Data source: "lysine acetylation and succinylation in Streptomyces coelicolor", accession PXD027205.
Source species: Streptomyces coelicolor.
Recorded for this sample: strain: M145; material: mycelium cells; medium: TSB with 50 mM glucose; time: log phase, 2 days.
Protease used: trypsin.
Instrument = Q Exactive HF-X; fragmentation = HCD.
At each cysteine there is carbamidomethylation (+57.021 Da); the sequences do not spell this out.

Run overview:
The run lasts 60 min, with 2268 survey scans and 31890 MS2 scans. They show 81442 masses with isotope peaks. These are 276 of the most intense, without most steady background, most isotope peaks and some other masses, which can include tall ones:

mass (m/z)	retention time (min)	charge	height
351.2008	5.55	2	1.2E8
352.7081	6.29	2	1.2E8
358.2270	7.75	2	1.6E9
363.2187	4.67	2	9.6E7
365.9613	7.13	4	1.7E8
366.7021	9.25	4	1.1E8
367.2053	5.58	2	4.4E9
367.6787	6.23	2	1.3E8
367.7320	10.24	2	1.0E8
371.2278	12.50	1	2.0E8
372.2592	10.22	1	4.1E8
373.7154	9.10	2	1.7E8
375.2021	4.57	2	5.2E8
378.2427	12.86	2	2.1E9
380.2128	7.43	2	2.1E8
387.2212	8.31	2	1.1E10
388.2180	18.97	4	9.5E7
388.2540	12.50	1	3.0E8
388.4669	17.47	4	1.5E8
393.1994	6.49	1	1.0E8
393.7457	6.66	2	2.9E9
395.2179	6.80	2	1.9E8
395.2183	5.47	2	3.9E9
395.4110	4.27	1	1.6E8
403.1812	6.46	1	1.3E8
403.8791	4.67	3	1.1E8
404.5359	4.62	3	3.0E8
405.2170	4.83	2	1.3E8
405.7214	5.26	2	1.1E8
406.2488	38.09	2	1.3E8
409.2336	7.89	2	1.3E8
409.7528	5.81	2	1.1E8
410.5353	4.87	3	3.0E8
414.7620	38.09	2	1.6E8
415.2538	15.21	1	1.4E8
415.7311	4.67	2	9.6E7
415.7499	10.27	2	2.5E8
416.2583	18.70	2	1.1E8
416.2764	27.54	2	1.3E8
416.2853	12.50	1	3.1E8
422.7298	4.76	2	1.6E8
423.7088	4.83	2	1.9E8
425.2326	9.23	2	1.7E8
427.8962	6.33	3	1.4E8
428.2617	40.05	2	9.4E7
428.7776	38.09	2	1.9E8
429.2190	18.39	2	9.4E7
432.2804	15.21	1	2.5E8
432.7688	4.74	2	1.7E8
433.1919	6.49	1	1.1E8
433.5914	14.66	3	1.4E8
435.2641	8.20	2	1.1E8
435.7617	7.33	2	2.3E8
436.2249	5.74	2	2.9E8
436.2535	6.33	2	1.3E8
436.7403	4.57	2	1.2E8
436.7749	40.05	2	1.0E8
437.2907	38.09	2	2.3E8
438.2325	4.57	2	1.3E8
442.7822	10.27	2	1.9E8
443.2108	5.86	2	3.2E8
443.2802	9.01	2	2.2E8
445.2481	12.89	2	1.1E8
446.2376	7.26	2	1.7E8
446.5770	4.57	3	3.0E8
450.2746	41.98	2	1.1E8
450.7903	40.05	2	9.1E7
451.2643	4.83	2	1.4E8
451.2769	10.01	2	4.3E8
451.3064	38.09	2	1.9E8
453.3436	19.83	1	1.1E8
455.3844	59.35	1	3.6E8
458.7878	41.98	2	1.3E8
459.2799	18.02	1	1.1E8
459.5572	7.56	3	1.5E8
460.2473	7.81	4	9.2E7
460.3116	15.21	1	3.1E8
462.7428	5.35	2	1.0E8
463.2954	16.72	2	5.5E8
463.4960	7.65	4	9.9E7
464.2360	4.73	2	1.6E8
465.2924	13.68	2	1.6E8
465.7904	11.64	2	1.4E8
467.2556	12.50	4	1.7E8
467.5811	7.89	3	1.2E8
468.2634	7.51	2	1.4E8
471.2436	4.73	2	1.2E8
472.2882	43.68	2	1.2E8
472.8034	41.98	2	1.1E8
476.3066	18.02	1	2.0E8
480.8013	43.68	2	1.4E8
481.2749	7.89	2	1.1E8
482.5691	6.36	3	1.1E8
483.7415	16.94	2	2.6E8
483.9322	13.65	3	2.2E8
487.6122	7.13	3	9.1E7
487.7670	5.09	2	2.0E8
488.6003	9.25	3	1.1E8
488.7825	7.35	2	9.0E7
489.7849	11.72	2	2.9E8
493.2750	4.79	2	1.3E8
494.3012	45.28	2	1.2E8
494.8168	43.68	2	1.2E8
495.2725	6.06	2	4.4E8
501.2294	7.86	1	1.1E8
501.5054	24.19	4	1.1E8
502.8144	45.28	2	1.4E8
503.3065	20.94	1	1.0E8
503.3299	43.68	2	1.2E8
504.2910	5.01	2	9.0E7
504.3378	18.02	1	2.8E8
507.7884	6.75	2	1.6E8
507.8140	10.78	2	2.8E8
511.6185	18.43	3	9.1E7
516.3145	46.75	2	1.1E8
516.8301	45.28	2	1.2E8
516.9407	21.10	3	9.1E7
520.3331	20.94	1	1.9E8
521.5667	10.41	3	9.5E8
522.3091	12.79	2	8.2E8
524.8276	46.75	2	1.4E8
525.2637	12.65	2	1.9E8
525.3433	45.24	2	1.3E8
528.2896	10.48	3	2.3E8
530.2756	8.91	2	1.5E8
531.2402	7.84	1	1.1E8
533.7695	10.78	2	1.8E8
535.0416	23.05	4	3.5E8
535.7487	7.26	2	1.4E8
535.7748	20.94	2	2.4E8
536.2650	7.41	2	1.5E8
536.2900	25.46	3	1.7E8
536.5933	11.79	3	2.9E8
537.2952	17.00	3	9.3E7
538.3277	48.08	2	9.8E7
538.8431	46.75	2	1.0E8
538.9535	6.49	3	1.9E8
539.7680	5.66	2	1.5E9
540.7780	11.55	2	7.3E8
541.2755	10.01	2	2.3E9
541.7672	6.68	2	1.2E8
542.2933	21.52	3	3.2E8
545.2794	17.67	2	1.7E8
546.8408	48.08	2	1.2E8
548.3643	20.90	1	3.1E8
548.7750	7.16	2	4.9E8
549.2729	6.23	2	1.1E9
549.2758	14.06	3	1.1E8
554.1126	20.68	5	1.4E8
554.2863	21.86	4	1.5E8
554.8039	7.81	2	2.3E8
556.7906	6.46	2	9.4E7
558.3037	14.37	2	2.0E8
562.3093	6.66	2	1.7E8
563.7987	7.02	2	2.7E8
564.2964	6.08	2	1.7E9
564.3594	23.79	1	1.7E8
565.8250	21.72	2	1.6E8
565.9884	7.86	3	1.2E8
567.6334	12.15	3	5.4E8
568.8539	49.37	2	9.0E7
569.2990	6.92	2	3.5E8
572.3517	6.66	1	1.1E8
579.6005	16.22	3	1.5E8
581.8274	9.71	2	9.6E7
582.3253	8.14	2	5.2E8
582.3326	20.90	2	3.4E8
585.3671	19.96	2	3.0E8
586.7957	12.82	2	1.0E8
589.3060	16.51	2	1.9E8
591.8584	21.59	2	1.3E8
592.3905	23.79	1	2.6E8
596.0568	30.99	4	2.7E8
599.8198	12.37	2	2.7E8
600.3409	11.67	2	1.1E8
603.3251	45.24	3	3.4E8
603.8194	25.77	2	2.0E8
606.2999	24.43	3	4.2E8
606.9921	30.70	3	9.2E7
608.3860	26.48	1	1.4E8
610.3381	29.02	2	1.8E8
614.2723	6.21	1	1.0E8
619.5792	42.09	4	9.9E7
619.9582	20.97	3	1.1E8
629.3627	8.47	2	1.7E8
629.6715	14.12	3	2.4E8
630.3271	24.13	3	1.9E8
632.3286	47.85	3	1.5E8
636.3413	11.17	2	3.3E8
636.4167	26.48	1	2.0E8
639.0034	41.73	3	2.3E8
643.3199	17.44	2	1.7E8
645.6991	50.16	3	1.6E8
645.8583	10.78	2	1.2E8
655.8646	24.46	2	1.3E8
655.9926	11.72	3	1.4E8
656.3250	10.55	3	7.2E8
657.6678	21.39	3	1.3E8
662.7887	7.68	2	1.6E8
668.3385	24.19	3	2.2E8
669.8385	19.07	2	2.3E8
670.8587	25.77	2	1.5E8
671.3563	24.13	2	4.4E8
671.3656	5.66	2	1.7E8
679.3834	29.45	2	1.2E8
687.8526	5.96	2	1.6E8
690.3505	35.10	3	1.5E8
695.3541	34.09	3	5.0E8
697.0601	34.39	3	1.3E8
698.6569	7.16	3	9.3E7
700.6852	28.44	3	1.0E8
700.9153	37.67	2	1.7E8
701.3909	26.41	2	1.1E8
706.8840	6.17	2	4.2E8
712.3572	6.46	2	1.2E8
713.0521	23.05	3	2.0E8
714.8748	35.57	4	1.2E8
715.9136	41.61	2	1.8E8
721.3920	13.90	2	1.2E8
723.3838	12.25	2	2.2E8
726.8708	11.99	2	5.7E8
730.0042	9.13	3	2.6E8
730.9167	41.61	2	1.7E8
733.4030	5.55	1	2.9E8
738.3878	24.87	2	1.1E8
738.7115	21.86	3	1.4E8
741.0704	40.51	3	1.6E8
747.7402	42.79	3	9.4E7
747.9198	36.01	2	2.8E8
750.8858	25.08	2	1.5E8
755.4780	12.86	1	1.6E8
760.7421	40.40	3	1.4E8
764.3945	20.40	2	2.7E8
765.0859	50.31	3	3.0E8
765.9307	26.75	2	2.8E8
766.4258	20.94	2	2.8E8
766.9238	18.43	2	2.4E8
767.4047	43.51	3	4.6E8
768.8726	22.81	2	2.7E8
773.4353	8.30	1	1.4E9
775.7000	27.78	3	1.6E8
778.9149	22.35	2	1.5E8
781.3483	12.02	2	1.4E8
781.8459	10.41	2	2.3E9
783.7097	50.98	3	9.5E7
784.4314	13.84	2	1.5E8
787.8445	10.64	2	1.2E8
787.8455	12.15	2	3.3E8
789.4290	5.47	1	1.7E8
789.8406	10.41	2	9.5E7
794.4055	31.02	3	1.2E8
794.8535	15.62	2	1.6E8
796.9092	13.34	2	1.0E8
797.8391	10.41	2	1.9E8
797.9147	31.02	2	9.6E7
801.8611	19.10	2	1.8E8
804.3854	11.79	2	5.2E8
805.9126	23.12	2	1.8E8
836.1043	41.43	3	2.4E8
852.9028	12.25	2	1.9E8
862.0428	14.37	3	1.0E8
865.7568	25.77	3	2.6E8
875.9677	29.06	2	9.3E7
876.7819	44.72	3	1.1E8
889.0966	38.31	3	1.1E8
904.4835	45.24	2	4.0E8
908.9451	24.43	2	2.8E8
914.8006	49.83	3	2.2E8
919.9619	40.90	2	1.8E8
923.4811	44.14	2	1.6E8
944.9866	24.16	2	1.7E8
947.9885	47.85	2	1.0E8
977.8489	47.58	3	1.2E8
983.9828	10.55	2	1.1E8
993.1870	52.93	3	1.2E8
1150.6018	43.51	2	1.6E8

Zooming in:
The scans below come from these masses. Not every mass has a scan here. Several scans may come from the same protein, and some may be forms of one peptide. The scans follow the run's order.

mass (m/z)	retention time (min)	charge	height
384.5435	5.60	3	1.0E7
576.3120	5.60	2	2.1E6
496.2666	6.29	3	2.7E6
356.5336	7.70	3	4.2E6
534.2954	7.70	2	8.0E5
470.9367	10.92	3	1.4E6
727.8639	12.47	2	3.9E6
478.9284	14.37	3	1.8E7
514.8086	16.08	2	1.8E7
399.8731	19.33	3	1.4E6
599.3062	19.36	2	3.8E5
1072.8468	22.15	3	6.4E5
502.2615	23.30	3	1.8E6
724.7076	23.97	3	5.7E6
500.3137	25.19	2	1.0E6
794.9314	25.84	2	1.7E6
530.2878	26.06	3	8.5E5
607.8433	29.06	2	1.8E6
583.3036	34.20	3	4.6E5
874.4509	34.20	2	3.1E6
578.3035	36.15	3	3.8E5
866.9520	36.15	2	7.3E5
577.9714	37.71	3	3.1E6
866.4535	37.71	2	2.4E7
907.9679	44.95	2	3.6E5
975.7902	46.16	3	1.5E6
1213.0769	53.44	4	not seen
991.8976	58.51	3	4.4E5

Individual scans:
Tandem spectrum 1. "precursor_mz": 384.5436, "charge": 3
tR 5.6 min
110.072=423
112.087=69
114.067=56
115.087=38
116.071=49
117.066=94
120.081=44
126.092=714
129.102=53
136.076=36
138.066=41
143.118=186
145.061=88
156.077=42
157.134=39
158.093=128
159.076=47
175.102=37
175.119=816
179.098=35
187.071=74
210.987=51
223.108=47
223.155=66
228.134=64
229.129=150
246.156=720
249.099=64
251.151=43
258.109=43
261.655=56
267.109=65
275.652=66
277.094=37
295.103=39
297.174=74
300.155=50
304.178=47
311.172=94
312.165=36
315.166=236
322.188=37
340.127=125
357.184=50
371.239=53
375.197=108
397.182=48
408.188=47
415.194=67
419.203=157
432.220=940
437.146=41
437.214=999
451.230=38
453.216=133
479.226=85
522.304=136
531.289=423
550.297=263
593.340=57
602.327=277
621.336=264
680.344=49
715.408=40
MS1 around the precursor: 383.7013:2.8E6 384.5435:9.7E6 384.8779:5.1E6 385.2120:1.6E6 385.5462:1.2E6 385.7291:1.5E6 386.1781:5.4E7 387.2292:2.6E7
Explained peaks: 437.214 b3+, 432.220 y4+, 175.119 y1+, 246.156 y2+, 126.092 imm. K(ac)-NH3, 110.072 imm. H, 531.289 y5+, 602.327 y6+, 621.336 b5+, 550.297 b4+, 143.118 a1+, 419.203 b3-H2O+, 229.129 y2-NH3+, 522.304 a4+, 158.093 y1-NH3+, 375.197 y3+, 311.172 b5++, 187.071 GE internal, 112.087 imm. R-NH3, 415.194 y4-NH3+, 275.652 b4++, 223.155 HI-CO internal, 267.109 EH internal, 249.099 EH-H2O internal, 228.134 AVG internal, 593.340 a5+, 300.155 b2+, 357.184 y3-H2O+, 159.076 GE-CO internal, 258.109 GEA internal, 251.151 HI internal, 715.408 y7+, 451.230 EHIA internal, 322.188 HIA internal, 179.098 y3-H2O++
Putative IDs:
#1 K(+42.01)EHIAVGEAR (0.99)
From: Small ribosomal subunit protein uS2 (rpsB, O31212)

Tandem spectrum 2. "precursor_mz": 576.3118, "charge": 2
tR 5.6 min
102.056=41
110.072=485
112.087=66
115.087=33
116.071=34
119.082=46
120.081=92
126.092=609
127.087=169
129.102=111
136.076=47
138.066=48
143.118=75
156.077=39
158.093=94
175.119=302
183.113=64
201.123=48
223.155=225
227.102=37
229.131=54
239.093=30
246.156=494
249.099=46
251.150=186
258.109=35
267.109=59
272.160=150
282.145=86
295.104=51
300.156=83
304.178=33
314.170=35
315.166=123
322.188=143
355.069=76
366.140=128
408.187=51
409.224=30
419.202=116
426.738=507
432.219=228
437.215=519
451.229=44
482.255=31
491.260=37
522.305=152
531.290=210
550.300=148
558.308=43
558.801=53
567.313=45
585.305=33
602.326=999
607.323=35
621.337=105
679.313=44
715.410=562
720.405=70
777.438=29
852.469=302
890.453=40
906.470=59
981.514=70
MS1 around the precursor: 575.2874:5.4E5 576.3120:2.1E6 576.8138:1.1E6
Same neutral mass as scan 1, in a different charge state and at about the same time. Recurring here: that scan's b4+, b5+, y1+, y2+, y4+, y5+, y6+ and y7+.
Explained peaks: 602.326 y6+, 126.092 imm. K(ac)-NH3, 715.410 y7+, 437.215 b3+, 426.738 y8++, 246.156 y2+, 110.072 imm. H, 175.119 y1+, 852.469 y8+, 432.219 y4+, 223.155 HI-CO internal, 531.290 y5+, 251.150 HI internal, 522.305 a4+, 272.160 a2+, 550.300 b4+, 322.188 HIA internal, 419.202 b3-H2O+, 621.337 b5+, 158.093 y1-NH3+, 282.145 b2-H2O+, 300.156 b2+, 143.118 a1+, 720.405 b6+, 981.514 y9+, 112.087 imm. R-NH3, 906.470 b8+, 267.109 EH internal, 229.131 y2-NH3+, 249.099 EH-H2O internal, 567.313 p-H2O++, 451.229 EHIA internal, 102.056 imm. E, 491.260 y9++, 258.109 GEA internal, 585.305 y6-NH3+, 482.255 y9-H2O++, 409.224 a3+
Putative IDs:
#1 K(+42.01)EHIAVGEAR (0.99)
From: Small ribosomal subunit protein uS2 (rpsB, O31212)

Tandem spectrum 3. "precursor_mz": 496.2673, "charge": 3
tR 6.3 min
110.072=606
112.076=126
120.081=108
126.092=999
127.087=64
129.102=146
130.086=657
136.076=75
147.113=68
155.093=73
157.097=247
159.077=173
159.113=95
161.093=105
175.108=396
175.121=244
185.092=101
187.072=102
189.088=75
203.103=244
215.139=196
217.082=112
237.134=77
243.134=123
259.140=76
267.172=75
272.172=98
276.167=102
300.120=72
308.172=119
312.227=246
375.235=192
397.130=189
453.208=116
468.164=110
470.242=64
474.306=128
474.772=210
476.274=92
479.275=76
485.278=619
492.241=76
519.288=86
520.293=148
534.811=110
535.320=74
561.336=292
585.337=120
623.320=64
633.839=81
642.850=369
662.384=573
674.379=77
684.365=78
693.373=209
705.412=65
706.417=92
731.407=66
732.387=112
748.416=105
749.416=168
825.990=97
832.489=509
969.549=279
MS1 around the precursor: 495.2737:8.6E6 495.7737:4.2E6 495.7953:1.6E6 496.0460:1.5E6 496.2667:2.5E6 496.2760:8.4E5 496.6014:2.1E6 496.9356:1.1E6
Explained peaks: 126.092 imm. K(ac)-NH3, 485.278 y8++, 110.072 imm. H, 662.384 y6+, 832.489 y7+, 175.108 a2+, 642.850 y11++, 561.336 y5+, 969.549 y8+, 175.121 y1+, 203.103 b2+, 693.373 y12++, 375.235 y3+, 474.306 y4+, 585.337 y10++, 308.172 HK(+42.01) internal, 453.208 DTVH internal, 217.082 TD internal, 534.811 y9++, 161.093 TS-CO internal, 276.167 y2+, 185.092 b2-H2O+, 476.274 y8-H2O++, 633.839 y11-H2O++, 684.365 y12-H2O++, 237.134 VH internal, 259.140 y2-NH3+, 189.088 TS internal, 300.120 b3-H2O+
Putative IDs:
#1 TTDTVHK(+42.01)TSVVTR (0.99)
From: Arginine biosynthesis bifunctional protein ArgJ (argJ, Q8CK24)

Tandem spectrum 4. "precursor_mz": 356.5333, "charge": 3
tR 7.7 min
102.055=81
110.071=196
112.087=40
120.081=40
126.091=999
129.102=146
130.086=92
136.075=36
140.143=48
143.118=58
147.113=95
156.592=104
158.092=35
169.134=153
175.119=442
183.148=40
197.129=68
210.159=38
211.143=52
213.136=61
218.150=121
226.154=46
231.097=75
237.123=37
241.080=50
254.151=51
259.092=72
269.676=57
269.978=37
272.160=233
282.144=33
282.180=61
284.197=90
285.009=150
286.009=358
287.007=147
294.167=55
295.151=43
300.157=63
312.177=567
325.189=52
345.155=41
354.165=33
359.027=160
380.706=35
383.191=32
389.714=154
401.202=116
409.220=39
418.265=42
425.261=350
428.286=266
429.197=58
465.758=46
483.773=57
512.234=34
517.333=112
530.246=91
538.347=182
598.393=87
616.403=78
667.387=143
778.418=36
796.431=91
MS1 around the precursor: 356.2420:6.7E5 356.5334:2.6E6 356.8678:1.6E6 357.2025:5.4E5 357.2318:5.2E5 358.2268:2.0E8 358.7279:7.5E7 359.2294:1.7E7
Explained peaks: 126.091 imm. K(ac)-NH3, 312.177 y2+, 175.119 y1+, 425.261 y3+, 272.160 b2+, 110.071 imm. H, 538.347 y4+, 389.714 y6-H2O++, 667.387 y5+, 401.202 b3+, 156.592 y2++, 530.246 b4+, 796.431 y6+, 102.055 imm. E, 231.097 EE-CO internal, 259.092 EE internal, 300.157 K(+42.01)E internal, 213.136 y3++, 143.118 imm. K(ac), 429.197 K(+42.01)EE internal, 269.676 y4++, 483.773 y7++, 294.167 y2-H2O+, 325.189 y5-H2O++, 254.151 b2-H2O+, 241.080 EE-H2O internal, 295.151 y2-NH3+, 112.087 imm. R-NH3, 778.418 y6-H2O+, 158.092 y1-NH3+, 512.234 b4-H2O+, 282.144 K(+42.01)E-H2O internal, 383.191 b3-H2O+
Putative IDs:
#1 TK(+42.01)EELLHR (0.99)
From: Transcriptional regulator (SCO1699, Q9S253)

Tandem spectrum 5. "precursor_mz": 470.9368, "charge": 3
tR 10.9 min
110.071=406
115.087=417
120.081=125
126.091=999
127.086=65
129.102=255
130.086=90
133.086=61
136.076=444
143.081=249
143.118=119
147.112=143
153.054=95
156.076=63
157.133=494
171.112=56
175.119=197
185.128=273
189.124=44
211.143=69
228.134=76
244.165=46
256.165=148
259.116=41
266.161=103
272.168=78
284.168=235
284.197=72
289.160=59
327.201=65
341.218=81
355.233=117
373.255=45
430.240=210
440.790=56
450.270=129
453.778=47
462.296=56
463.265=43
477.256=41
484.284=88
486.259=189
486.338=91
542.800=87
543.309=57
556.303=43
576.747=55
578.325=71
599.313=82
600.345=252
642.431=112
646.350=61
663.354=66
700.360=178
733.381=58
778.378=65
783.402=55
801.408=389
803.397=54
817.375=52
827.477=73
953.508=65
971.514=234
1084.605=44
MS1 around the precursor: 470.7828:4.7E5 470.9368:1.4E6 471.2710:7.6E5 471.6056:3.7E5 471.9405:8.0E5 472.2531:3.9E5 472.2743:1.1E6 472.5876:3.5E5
Explained peaks: 126.091 imm. K(ac)-NH3, 115.087 a2+, 110.071 imm. H, 801.408 y7+, 129.102 y1-H2O+, 143.081 b2+, 284.168 y2+, 971.514 y8+, 486.259 y8++, 700.360 y6+, 256.165 b3+, 147.112 y1+, 143.118 imm. K(ac), 355.233 AIK(+42.01) internal, 266.161 y2-H2O+, 130.086 y1-NH3+, 484.284 y4+, 542.800 y9++, 599.313 y5+, 578.325 y10++, 953.508 y8-H2O+, 327.201 b4+, 783.402 y7-H2O+, 1084.605 y9+, 477.256 y8-H2O++
Putative IDs:
#1 AAIAIK(+42.01)TTDTVHK (0.99)
From: Arginine biosynthesis bifunctional protein ArgJ (argJ, Q8CK24)

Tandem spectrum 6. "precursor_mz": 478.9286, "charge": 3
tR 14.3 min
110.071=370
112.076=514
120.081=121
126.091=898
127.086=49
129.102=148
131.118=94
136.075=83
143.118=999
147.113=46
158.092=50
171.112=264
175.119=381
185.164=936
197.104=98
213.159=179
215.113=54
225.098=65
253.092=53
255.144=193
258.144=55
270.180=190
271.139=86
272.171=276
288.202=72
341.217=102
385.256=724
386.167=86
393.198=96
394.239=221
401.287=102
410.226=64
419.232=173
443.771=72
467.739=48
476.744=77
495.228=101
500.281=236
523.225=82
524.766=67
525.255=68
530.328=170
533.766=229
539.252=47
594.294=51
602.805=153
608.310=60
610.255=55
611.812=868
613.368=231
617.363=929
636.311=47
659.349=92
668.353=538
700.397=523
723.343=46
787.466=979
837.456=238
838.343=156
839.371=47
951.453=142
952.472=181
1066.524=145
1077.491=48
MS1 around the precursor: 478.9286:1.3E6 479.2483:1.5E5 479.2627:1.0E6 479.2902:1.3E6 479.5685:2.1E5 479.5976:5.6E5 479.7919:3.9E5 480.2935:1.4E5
Explained peaks: no assignments
Putative IDs: not identified

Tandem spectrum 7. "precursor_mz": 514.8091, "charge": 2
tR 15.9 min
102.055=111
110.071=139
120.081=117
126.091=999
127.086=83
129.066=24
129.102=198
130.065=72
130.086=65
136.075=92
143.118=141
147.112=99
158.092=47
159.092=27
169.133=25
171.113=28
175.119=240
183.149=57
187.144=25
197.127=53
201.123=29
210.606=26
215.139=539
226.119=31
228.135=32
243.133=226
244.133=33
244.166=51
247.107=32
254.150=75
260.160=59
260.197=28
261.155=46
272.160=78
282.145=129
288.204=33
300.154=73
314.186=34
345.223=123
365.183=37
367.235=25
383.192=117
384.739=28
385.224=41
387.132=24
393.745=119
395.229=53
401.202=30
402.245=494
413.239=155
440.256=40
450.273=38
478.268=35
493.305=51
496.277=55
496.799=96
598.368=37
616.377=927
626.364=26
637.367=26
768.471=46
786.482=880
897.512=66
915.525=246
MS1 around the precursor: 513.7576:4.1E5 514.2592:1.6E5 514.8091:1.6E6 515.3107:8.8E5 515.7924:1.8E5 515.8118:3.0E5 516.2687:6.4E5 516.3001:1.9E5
Explained peaks: 126.091 imm. K(ac)-NH3, 616.377 y6+, 786.482 y7+, 215.139 a2+, 402.245 y4+, 915.525 y8+, 175.119 y1+, 243.133 b2+, 413.239 b3+, 143.118 imm. K(ac), 282.145 EK(+42.01)-H2O internal, 345.223 y3+, 393.745 y7++, 383.192 EK(+42.01)T-H2O internal, 102.055 imm. E, 272.160 K(+42.01)T internal, 254.150 K(+42.01)T-H2O internal, 300.154 EK(+42.01) internal, 897.512 y8-H2O+, 496.277 b4-H2O+, 395.229 b3-H2O+, 244.166 K(+42.01)T-CO internal, 158.092 y1-NH3+, 768.471 y7-H2O+, 598.368 y6-H2O+, 314.186 b5++, 288.204 y2+, 228.135 LGG internal, 401.202 EK(+42.01)T internal, 171.113 LG internal, 384.739 y7-H2O++
Putative IDs:
#1 LEK(+42.01)TLGGIR (0.95)
From: Small ribosomal subunit protein uS2 (rpsB, O31212)

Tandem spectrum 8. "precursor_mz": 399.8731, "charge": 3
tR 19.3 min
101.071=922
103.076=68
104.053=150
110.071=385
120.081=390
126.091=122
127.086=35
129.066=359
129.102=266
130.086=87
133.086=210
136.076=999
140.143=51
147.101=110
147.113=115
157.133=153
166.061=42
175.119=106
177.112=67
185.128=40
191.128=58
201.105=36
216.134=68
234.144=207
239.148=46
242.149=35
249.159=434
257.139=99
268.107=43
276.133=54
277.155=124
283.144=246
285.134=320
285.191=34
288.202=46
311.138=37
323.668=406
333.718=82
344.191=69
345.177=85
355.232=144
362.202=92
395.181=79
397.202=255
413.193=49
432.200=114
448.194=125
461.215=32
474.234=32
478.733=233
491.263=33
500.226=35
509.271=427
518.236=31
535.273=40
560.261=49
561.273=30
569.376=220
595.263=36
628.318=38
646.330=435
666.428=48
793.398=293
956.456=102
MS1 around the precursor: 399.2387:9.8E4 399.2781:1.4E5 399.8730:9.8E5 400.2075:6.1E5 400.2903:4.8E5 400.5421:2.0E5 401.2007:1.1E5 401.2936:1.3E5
Explained peaks: 136.076 imm. Y, 101.071 a2+, 646.330 y5+, 249.159 LY-CO internal, 509.271 y4+, 323.668 y5++, 120.081 imm. F, 110.071 imm. H, 129.066 b2+, 285.134 FH internal, 793.398 y6+, 129.102 y1-H2O+, 397.202 y6++, 283.144 YF-CO internal, 478.733 y7++, 234.144 y2+, 157.133 AL-CO internal, 448.194 YFH internal, 277.155 LY internal, 147.113 y1+, 432.200 FHF internal, 956.456 y7+, 257.139 FH-CO internal, 362.202 y3+, 130.086 y1-NH3+, 345.177 b6++, 344.191 y3-H2O+, 216.134 y2-H2O+, 276.133 FQ internal, 413.193 HFQ internal, 560.261 FHFQ internal, 185.128 AL internal, 535.273 y8++, 628.318 y5-H2O+, 311.138 YF internal, 595.263 YFHF internal, 500.226 HFQS internal, 242.149 b3+, 491.263 y4-H2O+
Putative IDs:
#1 GALYFHFQSK (0.99)
From: Gamma-butyrolactone binding protein (scbR, Q7AKF1)

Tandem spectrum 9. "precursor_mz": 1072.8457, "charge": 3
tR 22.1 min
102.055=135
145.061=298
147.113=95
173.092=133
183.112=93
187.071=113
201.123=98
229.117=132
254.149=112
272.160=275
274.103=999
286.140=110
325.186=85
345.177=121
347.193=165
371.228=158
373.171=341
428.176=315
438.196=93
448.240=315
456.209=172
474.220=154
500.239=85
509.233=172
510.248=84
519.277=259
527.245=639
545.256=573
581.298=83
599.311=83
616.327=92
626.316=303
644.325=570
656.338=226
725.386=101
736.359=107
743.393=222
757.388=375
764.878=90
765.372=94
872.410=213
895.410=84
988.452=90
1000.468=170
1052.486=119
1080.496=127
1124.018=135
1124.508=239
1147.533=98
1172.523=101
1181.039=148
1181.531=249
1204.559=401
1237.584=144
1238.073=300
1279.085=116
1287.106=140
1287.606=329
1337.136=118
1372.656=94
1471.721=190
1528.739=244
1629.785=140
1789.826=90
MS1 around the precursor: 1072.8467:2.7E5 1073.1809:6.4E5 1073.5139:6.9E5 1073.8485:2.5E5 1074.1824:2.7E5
Explained peaks: 274.103 b3+, 527.245 b6-H2O+, 545.256 b6+, 644.325 b7+, 1204.559 y11+, 757.388 y7+, 373.171 b4+, 1287.606 y25++ 13C, 448.240 y4+, 626.316 b7-H2O+, 145.061 b2+, 272.160 VTA internal, 519.277 y5+, 1181.531 y23++ 13C, 1528.739 y14+, 656.338 y6+, 743.393 b8+, 872.410 y8+, 1471.721 y13+, 456.209 b5-H2O+, 1000.468 y9+, 347.193 y3+, 371.228 VTAV internal, 474.220 b5+, 1181.039 y23++, 1287.106 y25++, 1629.785 y15+, 1124.018 y22++, 102.055 imm. E, 173.092 TA internal, 229.117 EV internal, 1080.496 y21++, 345.177 a4+, 187.071 GE internal, 254.149 VTA-H2O internal, 286.140 GEV internal, 736.359 y13++, 725.386 b8-H2O+, 1172.523 y23-NH3++, 201.123 VT internal, 1147.533 y10+, 147.113 y1+, 765.372 y14++ 13C, 183.112 VT-H2O internal, 616.327 a7+, 764.878 y14++, 1789.826 y16+, 325.186 GPK(+42.01) internal, 895.410 y16++
Putative IDs:
#1 SGEVTAVVLNSGGANACTGPK(+42.01)GFQDTHATAEK (0.99)
From: Arginine biosynthesis bifunctional protein ArgJ (argJ, Q8CK24)

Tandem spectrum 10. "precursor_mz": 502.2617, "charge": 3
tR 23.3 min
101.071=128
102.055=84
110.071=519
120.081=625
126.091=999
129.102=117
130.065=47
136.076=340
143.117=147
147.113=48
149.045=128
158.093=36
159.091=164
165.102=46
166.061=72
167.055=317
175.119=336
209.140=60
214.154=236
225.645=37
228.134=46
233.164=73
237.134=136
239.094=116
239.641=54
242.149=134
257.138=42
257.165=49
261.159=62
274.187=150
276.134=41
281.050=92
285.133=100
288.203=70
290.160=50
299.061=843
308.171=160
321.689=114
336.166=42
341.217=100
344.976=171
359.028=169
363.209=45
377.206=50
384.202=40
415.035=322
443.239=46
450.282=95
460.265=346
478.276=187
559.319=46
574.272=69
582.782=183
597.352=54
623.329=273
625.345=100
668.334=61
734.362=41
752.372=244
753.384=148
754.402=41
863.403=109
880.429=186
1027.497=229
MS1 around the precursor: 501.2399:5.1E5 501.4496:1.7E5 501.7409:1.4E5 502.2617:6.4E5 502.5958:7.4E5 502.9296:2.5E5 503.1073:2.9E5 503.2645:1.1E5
Explained peaks: 126.091 imm. K(ac)-NH3, 120.081 imm. F, 110.071 imm. H, 460.265 y3+, 136.076 imm. Y, 175.119 y1+, 623.329 y4+, 752.372 y5+, 214.154 a2+, 1027.497 y7+, 478.276 b4+, 880.429 y6+, 582.782 y8++, 159.091 imm. W, 308.171 AVH internal, 274.187 y2+, 143.117 a1+, 237.134 VH internal, 242.149 b2+, 101.071 imm. Q, 863.403 y6-NH3+, 285.133 HF internal, 341.217 b3+, 625.345 b5+, 450.282 a4+, 102.055 imm. E, 574.272 y8-NH3++, 209.140 VH-CO internal, 239.641 b4++, 597.352 a5+, 377.206 b6++, 443.239 y3-NH3+, 257.138 HF-CO internal, 276.134 FQ internal, 734.362 y5-H2O+, 384.202 VHF internal, 158.093 y1-NH3+
Putative IDs:
#1 K(+42.01)AVHFQEYWVR (0.99)
From: Phosphoenolpyruvate transferase (fbiA, Q9KZK9)

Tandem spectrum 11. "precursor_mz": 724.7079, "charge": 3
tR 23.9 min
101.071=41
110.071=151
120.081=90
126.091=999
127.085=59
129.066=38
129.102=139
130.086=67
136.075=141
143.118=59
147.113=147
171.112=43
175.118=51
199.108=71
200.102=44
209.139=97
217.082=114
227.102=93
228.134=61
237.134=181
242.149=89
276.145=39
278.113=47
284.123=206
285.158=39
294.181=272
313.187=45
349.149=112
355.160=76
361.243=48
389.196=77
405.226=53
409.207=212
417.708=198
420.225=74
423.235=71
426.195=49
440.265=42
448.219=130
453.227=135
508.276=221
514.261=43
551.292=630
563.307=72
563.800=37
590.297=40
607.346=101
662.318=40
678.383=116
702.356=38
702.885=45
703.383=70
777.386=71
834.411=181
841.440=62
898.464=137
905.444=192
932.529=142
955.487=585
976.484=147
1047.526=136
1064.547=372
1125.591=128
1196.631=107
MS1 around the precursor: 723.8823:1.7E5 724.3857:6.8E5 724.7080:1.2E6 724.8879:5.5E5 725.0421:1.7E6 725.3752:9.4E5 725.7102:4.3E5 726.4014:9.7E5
Explained peaks: 905.444 y9+, 834.411 y8+, 110.071 imm. H, 976.484 y10+, 136.075 imm. Y, 777.386 y7+
Putative IDs:
#1 YREVHIVADLAAGDATATIW (0.55)
#2 none of these (0.45)
From: Arginine biosynthesis bifunctional protein ArgJ (argJ, Q8CK24), if the peptide is right

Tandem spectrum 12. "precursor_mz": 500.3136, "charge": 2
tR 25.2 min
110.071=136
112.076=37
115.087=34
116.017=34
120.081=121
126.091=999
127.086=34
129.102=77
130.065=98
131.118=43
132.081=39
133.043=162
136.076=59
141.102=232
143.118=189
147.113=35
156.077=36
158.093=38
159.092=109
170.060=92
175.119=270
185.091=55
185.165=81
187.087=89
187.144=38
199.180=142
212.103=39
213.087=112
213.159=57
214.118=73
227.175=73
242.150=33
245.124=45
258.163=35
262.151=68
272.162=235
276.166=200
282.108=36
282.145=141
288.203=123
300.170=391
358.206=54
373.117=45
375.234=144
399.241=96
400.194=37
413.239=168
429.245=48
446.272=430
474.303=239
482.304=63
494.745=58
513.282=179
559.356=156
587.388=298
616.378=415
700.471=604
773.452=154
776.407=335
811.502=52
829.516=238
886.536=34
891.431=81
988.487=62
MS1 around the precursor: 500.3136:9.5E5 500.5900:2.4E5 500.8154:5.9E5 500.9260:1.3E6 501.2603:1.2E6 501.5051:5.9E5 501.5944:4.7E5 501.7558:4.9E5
Explained peaks: 126.091 imm. K(ac)-NH3, 700.471 y6+, 587.388 y5+, 175.119 y1+, 474.303 y4+, 829.516 y7+, 272.162 a2+, 143.118 a1+, 413.239 b3+, 375.234 y3+, 282.145 b2-H2O+, 262.151 y2+, 358.206 y3-NH3+, 811.502 y7-H2O+, 245.124 y2-NH3+, 158.093 y1-NH3+
Putative IDs:
#1 K(+42.01)ELLVLSR (0.99)
From: Small ribosomal subunit protein uS2 (rpsB, O31212)

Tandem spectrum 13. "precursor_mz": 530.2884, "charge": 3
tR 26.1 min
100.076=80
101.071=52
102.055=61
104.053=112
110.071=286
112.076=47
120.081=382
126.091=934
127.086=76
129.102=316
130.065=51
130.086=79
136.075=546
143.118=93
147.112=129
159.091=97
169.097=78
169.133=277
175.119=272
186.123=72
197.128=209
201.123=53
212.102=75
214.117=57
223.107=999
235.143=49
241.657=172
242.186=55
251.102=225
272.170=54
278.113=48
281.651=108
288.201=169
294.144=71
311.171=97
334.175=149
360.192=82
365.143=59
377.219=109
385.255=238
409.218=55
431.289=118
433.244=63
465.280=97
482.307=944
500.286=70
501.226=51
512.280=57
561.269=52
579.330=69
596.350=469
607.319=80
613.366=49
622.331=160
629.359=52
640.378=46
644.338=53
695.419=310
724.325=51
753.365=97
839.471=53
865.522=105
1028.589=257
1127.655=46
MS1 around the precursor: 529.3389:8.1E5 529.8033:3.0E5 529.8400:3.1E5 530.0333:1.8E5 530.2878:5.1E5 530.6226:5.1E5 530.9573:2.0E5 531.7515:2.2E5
Explained peaks: 223.107 a2+, 482.307 y4+, 126.091 imm. K(ac)-NH3, 136.075 imm. Y, 596.350 y5+, 695.419 y6+, 169.133 PV-CO internal, 175.119 y1+, 1028.589 y8+, 385.255 y3+, 251.102 b2+, 197.128 PV internal, 241.657 y4++, 288.201 y2+, 334.175 YK(+42.01) internal, 865.522 y7+, 311.171 NPV internal, 465.280 y4-NH3+, 143.118 imm. K(ac), 360.192 PVY internal, 212.102 NP internal, 186.123 VN-CO internal, 433.244 VYK(+42.01) internal, 365.143 b3+, 214.117 VN internal, 561.269 b5+, 724.325 b6+, 278.113 YN internal, 1127.655 y9+
Putative IDs:
#1 SYNPVYK(+42.01)VNPPLR (0.99)
From: Dihydroorotase (pyrC, Q9KXR3)

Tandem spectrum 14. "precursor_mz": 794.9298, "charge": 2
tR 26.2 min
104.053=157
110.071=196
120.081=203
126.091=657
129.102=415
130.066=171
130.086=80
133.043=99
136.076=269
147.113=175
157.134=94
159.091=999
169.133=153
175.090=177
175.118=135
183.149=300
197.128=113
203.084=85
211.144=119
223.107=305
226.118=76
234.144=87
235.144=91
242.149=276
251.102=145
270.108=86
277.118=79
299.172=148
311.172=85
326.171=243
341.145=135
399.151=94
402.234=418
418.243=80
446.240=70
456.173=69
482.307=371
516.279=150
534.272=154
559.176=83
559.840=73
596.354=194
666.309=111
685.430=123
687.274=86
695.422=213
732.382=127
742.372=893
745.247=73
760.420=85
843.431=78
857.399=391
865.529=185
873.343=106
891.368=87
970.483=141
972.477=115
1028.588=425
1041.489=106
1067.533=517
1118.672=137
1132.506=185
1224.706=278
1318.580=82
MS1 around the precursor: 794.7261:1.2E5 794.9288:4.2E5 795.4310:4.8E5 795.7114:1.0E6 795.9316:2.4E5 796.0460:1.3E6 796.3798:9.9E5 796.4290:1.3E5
The same neutral mass as scan 13, at another charge and at about the same time. Shared peaks include scan 13's b2+, y1+, y4+, y5+, y6+, y7+ and y8+.
Explained peaks: 126.091 imm. K(ac)-NH3, 1028.588 y8+, 482.307 y4+, 223.107 a2+, 1224.706 y10+, 136.076 imm. Y, 695.422 y6+, 596.354 y5+, 865.529 y7+, 251.102 b2+, 175.118 y1+
Putative IDs:
#1 SYNPVYK(+42.01)VNPPLR (0.99)
From: Dihydroorotase (pyrC, Q9KXR3)

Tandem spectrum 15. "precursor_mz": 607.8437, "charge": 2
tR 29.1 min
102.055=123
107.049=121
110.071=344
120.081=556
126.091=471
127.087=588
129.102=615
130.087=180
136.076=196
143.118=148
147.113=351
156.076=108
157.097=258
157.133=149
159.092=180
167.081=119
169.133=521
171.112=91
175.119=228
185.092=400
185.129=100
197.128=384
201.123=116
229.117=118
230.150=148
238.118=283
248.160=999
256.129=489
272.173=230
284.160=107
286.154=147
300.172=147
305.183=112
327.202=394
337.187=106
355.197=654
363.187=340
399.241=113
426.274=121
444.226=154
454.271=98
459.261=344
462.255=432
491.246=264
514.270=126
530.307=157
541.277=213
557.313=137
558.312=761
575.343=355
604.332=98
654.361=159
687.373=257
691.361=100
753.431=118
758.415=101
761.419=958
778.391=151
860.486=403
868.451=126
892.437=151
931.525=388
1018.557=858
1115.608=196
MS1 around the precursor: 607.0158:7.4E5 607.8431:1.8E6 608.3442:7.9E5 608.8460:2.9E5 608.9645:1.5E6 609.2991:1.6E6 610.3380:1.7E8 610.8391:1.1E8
Explained peaks: 248.160 y2+, 761.419 y6+, 1018.557 y9+, 558.312 y10++, 355.197 b4+, 129.102 y1-H2O+, 169.133 a2+, 256.129 PSA internal, 462.255 y4+, 860.486 y7+, 185.092 PS internal, 327.202 a4+, 931.525 y8+, 197.128 b2+, 575.343 y5+, 147.113 y1+, 363.187 y3+, 238.118 PSA-H2O internal, 157.097 PS-CO internal, 272.173 WI-CO internal, 541.277 PSAVW internal, 1115.608 y10+, 159.092 imm. W, 130.087 y1-NH3+, 654.361 PSAVWI internal, 444.226 SAVW internal, 230.150 y2-H2O+, 143.118 AV-CO internal, 286.154 VW internal, 300.172 WI internal, 426.274 a5+, 167.081 PS-H2O internal, 753.431 b7+, 399.241 VWI internal, 284.160 b3+, 337.187 b4-H2O+, 454.271 b5+, 171.112 AV internal
Putative IDs:
#1 VPSAVWIVDTK (0.99)
From: Small ribosomal subunit protein uS2 (rpsB, O31212)

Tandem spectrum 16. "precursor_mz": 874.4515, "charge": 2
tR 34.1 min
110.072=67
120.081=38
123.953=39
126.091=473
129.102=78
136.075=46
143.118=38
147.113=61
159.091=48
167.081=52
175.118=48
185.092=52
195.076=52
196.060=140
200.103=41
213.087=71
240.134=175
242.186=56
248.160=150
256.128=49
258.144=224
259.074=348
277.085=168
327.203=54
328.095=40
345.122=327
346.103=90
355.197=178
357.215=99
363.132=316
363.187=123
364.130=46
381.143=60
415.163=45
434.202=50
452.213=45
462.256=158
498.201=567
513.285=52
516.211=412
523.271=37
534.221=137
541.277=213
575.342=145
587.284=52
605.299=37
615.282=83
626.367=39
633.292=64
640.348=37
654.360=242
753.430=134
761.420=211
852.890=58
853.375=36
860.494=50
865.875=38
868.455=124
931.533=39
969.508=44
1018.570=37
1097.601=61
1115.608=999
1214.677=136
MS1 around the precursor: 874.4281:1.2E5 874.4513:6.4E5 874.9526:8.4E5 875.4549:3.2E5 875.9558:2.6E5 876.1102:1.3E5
Relative to scan 15, the neutral mass is about 533.22 Da heavier. The peaks in common include scan 15's y2+, y3+, y4+, y5+, y6+, y7+, y8+ and y10+.
Explained peaks: 1115.608 y10+, 126.091 imm. K(ac)-NH3, 516.211 b4-H2O+, 259.074 b2-H2O+, 654.360 PSAVWI internal, 258.144 SK(+42.01) internal, 541.277 PSAVW internal, 761.420 y6+, 355.197 VPSA internal, 240.134 SK(+42.01)-H2O internal, 277.085 b2+, 462.256 y4+, 248.160 y2+, 575.342 y5+, 534.221 b4+, 1214.677 y11+, 363.187 y3+, 357.215 SK(+42.01)V internal, 346.103 b3-H2O+, 615.282 b5-H2O+, 129.102 y1-H2O+, 213.087 b2-CH4SO+, 633.292 b5+, 147.113 y1+, 1097.601 y10-H2O+, 185.092 PS internal, 167.081 PS-H2O internal, 587.284 b10++, 860.494 y7+, 256.128 PSA internal, 159.091 imm. W, 931.533 y8+, 143.118 imm. K(ac), 605.299 a5+
Putative IDs:
#1 EM(+15.99)SK(+42.01)VPSAVWIVDTK (0.99)
From: Small ribosomal subunit protein uS2 (rpsB, O31212)

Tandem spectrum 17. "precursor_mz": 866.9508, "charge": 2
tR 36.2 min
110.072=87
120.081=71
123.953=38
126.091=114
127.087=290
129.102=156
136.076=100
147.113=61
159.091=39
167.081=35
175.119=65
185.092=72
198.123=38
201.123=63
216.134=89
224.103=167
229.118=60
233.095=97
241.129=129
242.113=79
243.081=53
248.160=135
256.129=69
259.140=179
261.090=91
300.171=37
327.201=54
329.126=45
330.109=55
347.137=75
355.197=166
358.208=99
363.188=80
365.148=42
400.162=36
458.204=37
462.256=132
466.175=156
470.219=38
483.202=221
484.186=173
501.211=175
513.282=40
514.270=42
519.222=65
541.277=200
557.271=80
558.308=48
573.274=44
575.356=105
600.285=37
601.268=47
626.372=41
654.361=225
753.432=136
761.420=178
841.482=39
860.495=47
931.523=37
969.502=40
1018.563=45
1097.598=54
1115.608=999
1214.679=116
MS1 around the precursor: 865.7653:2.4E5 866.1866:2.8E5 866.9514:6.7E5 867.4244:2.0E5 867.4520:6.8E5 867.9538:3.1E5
Explained peaks: 1115.608 y10+, 654.361 PSAVWI internal, 541.277 PSAVW internal, 761.420 y6+, 355.197 VPSA internal, 129.102 y1-H2O+, 248.160 y2+, 462.256 y4+, 1214.679 y11+, 126.091 imm. K(ac)-NH3, 233.095 a2+, 261.090 b2+, 363.188 y3+, 256.129 PSA internal, 147.113 y1+, 330.109 b3-H2O+, 1097.598 y10-H2O+, 243.081 b2-H2O+, 558.308 y10++, 860.495 y7+, 1018.563 y9+, 514.270 WIVD internal, 159.091 imm. W, 931.523 y8+
Putative IDs:
#1 EMSK(+42.01)VPSAVWIVDTK via the M+1 peak (0.99)
From: Small ribosomal subunit protein uS2 (rpsB, O31212)

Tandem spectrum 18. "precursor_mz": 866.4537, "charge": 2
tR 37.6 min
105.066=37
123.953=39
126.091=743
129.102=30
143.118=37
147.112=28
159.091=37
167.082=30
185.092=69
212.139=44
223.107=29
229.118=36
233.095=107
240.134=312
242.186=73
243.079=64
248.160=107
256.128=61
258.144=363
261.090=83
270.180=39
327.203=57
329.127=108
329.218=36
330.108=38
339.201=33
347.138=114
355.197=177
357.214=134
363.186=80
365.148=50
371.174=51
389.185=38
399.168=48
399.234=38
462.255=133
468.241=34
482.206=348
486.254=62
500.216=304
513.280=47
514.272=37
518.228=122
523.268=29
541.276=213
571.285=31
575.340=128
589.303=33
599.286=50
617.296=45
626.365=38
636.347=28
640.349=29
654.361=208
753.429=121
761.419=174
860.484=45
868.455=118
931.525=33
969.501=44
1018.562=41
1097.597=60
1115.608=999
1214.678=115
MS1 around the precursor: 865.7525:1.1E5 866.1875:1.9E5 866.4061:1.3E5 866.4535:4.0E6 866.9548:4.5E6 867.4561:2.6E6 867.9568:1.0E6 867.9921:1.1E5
Compared with scan 16, the neutral mass is about 16.00 Da lighter. The peaks in common include scan 16's y3+, y4+, y5+, y6+, y7+, y8+, y10+ and y11+. Shifted by that mass: scan 16's b2+ to 261.090, b4+ to 518.228, b5+ to 617.296.
Explained peaks: 1115.608 y10+, 126.091 imm. K(ac)-NH3, 258.144 SK(+42.01) internal, 240.134 SK(+42.01)-H2O internal, 500.216 b4-H2O+, 541.276 PSAVW internal, 654.361 PSAVWI internal, 355.197 VPSA internal, 761.419 y6+, 357.214 SK(+42.01)V internal, 462.255 y4+, 575.340 y5+, 518.228 b4+, 1214.678 y11+, 233.095 a2+, 248.160 y2+, 261.090 b2+, 363.186 y3+, 242.186 K(+42.01)V-CO internal, 185.092 PS internal, 243.079 b2-H2O+, 256.128 PSA internal, 1097.597 y10-H2O+, 371.174 MSK(+42.01)-H2O internal, 599.286 b5-H2O+, 860.484 y7+, 617.296 b5+, 1018.562 y9+, 270.180 K(+42.01)V internal, 389.185 MSK(+42.01) internal, 330.108 b3-H2O+, 159.091 imm. W, 143.118 imm. K(ac), 339.201 SK(+42.01)V-H2O internal, 931.525 y8+, 589.303 a5+, 129.102 y1-H2O+, 167.082 PS-H2O internal, 147.112 y1+
Putative IDs:
#1 EMSK(+42.01)VPSAVWIVDTK (0.99)
From: Small ribosomal subunit protein uS2 (rpsB, O31212)

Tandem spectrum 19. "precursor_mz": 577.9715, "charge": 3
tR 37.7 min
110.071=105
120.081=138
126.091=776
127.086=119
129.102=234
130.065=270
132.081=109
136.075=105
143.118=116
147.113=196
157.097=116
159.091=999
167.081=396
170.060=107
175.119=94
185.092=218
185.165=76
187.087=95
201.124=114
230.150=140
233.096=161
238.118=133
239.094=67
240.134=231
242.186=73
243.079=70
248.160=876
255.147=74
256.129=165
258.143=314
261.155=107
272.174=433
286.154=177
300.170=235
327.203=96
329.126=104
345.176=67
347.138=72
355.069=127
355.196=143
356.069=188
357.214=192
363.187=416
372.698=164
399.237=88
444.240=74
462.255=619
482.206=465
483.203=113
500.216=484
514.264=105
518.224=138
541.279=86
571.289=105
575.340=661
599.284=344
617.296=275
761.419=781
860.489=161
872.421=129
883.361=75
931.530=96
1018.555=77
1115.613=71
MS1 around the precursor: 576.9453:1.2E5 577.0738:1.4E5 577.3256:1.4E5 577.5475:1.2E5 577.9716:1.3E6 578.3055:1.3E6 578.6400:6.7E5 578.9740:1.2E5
The same neutral mass as scan 18, in a different charge state and at about the same time. The peaks in common include that scan's y3+, y4+, y5+, y6+, y7+, y8+, y9+ and y10+.
Explained peaks: 159.091 imm. W, 248.160 y2+, 761.419 y6+, 126.091 imm. K(ac)-NH3, 575.340 y5+, 462.255 y4+, 500.216 b4-H2O+, 272.174 WI-CO internal, 363.187 y3+, 167.081 PS-H2O internal, 599.284 b5-H2O+, 258.143 SK(+42.01) internal, 617.296 b5+, 300.170 WI internal, 129.102 y1-H2O+, 240.134 SK(+42.01)-H2O internal, 185.092 PS internal, 147.113 y1+, 357.214 SK(+42.01)V internal, 286.154 VW internal, 256.129 PSA internal, 372.698 y6-NH3++, 233.096 a2+, 860.489 y7+, 355.196 VPSA internal, 230.150 y2-H2O+, 518.224 b4+, 238.118 PSA-H2O internal, 872.421 b8+, 157.097 PS-CO internal, 143.118 imm. K(ac), 514.264 WIVD internal, 931.530 y8+, 399.237 VWI internal, 541.279 PSAVW internal, 1018.555 y9+, 444.240 y4-H2O+, 1115.613 y10+, 243.079 b2-H2O+, 345.176 y3-H2O+
Putative IDs:
#1 EMSK(+42.01)VPSAVWIVDTK (0.99)
From: Small ribosomal subunit protein uS2 (rpsB, O31212)

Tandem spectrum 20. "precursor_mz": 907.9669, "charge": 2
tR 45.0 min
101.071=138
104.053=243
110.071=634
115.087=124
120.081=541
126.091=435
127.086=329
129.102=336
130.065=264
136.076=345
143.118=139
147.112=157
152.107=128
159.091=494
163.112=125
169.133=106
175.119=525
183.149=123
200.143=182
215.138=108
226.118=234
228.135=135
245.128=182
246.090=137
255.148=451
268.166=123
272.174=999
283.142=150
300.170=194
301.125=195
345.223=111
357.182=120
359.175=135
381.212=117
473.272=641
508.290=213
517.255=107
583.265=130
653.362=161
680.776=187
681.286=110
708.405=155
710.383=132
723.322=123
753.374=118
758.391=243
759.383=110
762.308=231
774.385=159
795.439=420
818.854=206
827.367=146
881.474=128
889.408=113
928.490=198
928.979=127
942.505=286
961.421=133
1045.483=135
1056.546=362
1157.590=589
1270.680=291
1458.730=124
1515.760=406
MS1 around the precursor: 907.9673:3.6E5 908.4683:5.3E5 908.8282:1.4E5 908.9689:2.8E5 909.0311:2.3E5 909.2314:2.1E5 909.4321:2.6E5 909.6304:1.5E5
Explained peaks: 272.174 a2+, 1157.590 y9+, 120.081 imm. F, 175.119 y1+, 159.091 imm. W, 126.091 imm. K(ac)-NH3, 795.439 y6+, 1515.760 y13+, 1056.546 y8+, 136.076 imm. Y, 1270.680 y10+, 942.505 y7+, 104.053 imm. M, 758.391 y13++, 508.290 y3+, 300.170 b2+, 708.405 y5+, 143.118 imm. K(ac), 246.090 GGM internal, 359.175 LGGM internal, 228.135 LGG internal, 1458.730 y12+, 345.223 y2+, 759.383 b7+, 215.138 LT internal
Putative IDs:
#1 WLGGMLTNFSTVYK(+42.01)R (0.99)
From: Small ribosomal subunit protein uS2 (rpsB, O31212)

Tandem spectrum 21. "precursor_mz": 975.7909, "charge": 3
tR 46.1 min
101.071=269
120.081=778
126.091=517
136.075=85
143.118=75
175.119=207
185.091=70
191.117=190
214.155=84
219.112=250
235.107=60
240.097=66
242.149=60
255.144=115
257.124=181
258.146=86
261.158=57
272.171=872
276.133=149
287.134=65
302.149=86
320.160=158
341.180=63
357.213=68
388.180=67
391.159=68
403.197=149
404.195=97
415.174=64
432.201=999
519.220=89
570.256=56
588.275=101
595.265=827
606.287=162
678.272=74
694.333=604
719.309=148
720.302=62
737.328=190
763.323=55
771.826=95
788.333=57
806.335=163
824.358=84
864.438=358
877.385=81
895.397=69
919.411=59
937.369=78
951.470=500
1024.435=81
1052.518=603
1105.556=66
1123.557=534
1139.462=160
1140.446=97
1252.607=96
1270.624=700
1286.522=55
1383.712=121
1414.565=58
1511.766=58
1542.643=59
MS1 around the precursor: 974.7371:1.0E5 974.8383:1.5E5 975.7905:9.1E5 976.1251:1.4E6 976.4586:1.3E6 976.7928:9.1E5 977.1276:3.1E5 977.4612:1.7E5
Explained peaks: 432.201 y3+, 272.171 y2+, 595.265 y4+, 120.081 imm. F, 1270.624 y10+, 694.333 y5+, 1052.518 y8+, 1123.557 y9+, 126.091 imm. K(ac)-NH3, 951.470 y7+, 864.438 y6+, 101.071 imm. Q, 219.112 b2+, 175.119 y1+, 191.117 a2+, 737.328 b7+, 257.124 QQ internal, 606.287 b6+, 1139.462 b11+, 320.160 b3+, 403.197 b4-H2O+, 276.133 FQ internal, 1383.712 y11+, 255.144 y2-NH3+, 588.275 b6-H2O+, 404.195 FQQ internal, 1252.607 y10-H2O+, 519.220 DFQQ internal, 302.149 b3-H2O+, 258.146 SK(+42.01) internal, 136.075 imm. Y, 824.358 b8+, 214.155 QI-CO internal, 877.385 b9-H2O+, 1024.435 b10+, 143.118 imm. K(ac), 895.397 b9+, 391.159 DFQ internal, 357.213 SK(+42.01)V internal, 388.180 TTGQ internal, 287.134 TGQ internal, 415.174 y3-NH3+, 720.302 b7-NH3+, 242.149 QI internal, 1542.643 b14+, 1511.766 y12+, 261.158 IF internal, 1286.522 b12+
Putative IDs:
#1 AFTTGQMSAEDFQQIFATSK(+42.01)VYCPR (0.99)
From: SseB protein N-terminal domain-containing protein (SCO3799, Q9F319)

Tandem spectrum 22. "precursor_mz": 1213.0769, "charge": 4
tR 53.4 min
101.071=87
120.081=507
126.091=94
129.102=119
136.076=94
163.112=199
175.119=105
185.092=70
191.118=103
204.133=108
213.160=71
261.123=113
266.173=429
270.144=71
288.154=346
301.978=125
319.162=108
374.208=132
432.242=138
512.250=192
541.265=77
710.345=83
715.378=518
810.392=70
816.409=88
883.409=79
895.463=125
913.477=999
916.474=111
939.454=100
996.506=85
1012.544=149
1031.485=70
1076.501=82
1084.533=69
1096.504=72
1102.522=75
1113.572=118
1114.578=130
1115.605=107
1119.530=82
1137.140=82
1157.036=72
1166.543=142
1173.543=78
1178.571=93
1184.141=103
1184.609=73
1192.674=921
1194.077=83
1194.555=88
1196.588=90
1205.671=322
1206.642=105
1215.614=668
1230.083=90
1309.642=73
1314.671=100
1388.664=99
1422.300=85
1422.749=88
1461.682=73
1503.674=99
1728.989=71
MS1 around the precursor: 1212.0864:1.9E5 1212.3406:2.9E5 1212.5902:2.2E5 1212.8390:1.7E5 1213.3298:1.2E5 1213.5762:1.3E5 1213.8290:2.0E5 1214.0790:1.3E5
Explained peaks: no assignments
Putative IDs: not identified

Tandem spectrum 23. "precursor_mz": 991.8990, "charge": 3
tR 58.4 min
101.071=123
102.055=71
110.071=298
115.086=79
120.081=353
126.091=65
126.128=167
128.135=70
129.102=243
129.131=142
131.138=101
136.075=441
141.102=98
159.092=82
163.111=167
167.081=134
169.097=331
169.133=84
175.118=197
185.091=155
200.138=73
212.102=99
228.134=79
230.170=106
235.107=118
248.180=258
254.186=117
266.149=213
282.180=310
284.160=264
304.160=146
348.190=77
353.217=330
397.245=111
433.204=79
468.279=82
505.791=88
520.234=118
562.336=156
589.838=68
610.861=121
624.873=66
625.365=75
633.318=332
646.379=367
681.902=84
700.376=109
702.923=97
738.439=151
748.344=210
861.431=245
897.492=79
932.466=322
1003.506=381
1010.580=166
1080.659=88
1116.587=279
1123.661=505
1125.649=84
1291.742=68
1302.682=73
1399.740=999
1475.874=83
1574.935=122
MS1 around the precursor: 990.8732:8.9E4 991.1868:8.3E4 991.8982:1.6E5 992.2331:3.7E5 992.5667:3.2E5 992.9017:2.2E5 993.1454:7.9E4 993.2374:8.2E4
Explained peaks: 1399.740 y13+, 1123.661 b9+, 136.075 imm. Y, 1003.506 y9+, 646.379 b11++, 633.318 y5+, 169.097 PA internal, 353.217 PAIA internal, 932.466 y8+, 282.180 LPA internal, 110.071 imm. H, 1116.587 y10+, 284.160 VPS internal, 861.431 y7+, 266.149 VPS-H2O internal, 748.344 y6+, 175.118 y1+, 1010.580 b8+, 562.336 b9++, 185.091 PS internal, 738.439 b13++, 304.160 y2+, 167.081 PS-H2O internal, 101.071 imm. Q, 1574.935 b14+, 610.861 b10++, 235.107 b2+, 520.234 y4+, 397.245 PSVL internal, 700.376 y13++, 141.102 PA-CO internal, 702.923 b12++, 505.791 b8++, 1475.874 b13+, 468.279 PSVLA internal, 433.204 y3+, 897.492 b7+, 348.190 b3+, 1302.682 y12+, 102.055 imm. E, 1291.742 b11+
Putative IDs:
#1 YALLQK(+43.01)HILPAIAVPSVLAALDLSEER (0.85)
#2 none of these (0.15)
From: Gamma-butyrolactone binding protein (scbR, Q7AKF1)

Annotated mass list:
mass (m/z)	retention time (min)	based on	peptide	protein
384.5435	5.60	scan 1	K(+42.01)EHIAVGEAR	rpsB
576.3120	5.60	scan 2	K(+42.01)EHIAVGEAR	rpsB
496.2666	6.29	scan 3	TTDTVHK(+42.01)TSVVTR	argJ
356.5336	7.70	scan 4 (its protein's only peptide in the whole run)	TK(+42.01)EELLHR	Transcriptional regulator (Q9S253) (rests on one peptide)
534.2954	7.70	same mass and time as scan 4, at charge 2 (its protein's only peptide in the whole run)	TK(+42.01)EELLHR	Transcriptional regulator (Q9S253) (rests on one peptide)
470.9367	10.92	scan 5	AAIAIK(+42.01)TTDTVHK	argJ
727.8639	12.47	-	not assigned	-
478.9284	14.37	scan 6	not assigned	-
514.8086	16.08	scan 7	LEK(+42.01)TLGGIR	rpsB
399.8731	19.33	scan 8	GALYFHFQSK	scbR
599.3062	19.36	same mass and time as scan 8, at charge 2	GALYFHFQSK	scbR
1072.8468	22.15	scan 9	SGEVTAVVLNSGGANACTGPK(+42.01)GFQDTHATAEK	argJ
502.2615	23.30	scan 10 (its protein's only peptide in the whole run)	K(+42.01)AVHFQEYWVR	fbiA (rests on one peptide)
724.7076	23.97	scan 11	YREVHIVADLAAGDATATIW (uncertain)	argJ, if the peptide is right
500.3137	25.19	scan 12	K(+42.01)ELLVLSR	rpsB
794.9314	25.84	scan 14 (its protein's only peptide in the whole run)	SYNPVYK(+42.01)VNPPLR	pyrC (rests on one peptide)
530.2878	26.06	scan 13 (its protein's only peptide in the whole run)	SYNPVYK(+42.01)VNPPLR	pyrC (rests on one peptide)
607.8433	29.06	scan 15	VPSAVWIVDTK	rpsB
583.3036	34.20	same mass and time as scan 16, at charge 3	EM(+15.99)SK(+42.01)VPSAVWIVDTK	rpsB
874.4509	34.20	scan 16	EM(+15.99)SK(+42.01)VPSAVWIVDTK	rpsB
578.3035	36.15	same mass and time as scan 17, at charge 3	EMSK(+42.01)VPSAVWIVDTK via the M+1 peak	rpsB
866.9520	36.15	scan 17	EMSK(+42.01)VPSAVWIVDTK via the M+1 peak	rpsB
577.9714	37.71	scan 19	EMSK(+42.01)VPSAVWIVDTK	rpsB
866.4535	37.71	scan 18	EMSK(+42.01)VPSAVWIVDTK	rpsB
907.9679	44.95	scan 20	WLGGMLTNFSTVYK(+42.01)R	rpsB
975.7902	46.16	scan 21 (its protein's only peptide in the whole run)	AFTTGQMSAEDFQQIFATSK(+42.01)VYCPR	SseB protein N-terminal domain-containing protein (Q9F319) (rests on one peptide)
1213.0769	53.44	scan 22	not assigned	-
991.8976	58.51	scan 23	YALLQK(+43.01)HILPAIAVPSVLAALDLSEER	scbR

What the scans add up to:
- Scans 1, 2, 7, 12, 15, 16, 17, 18, 19 and 20: 6 peptides of Small ribosomal subunit protein uS2 (rpsB, O31212). These scans cover residues 96-110, 133-140 and 145-178 of its 310 residues.
- Scans 3, 5 and 9: 3 peptides of Arginine biosynthesis bifunctional protein ArgJ (argJ, Q8CK24). These scans cover residues 61-92 and 140-158 of its 383 residues. Scan 11 may belong here too.
- Scans 8 and 23: 2 peptides of Gamma-butyrolactone binding protein (scbR, Q7AKF1). These scans cover residues 44-53 and 175-201 of its 215 residues.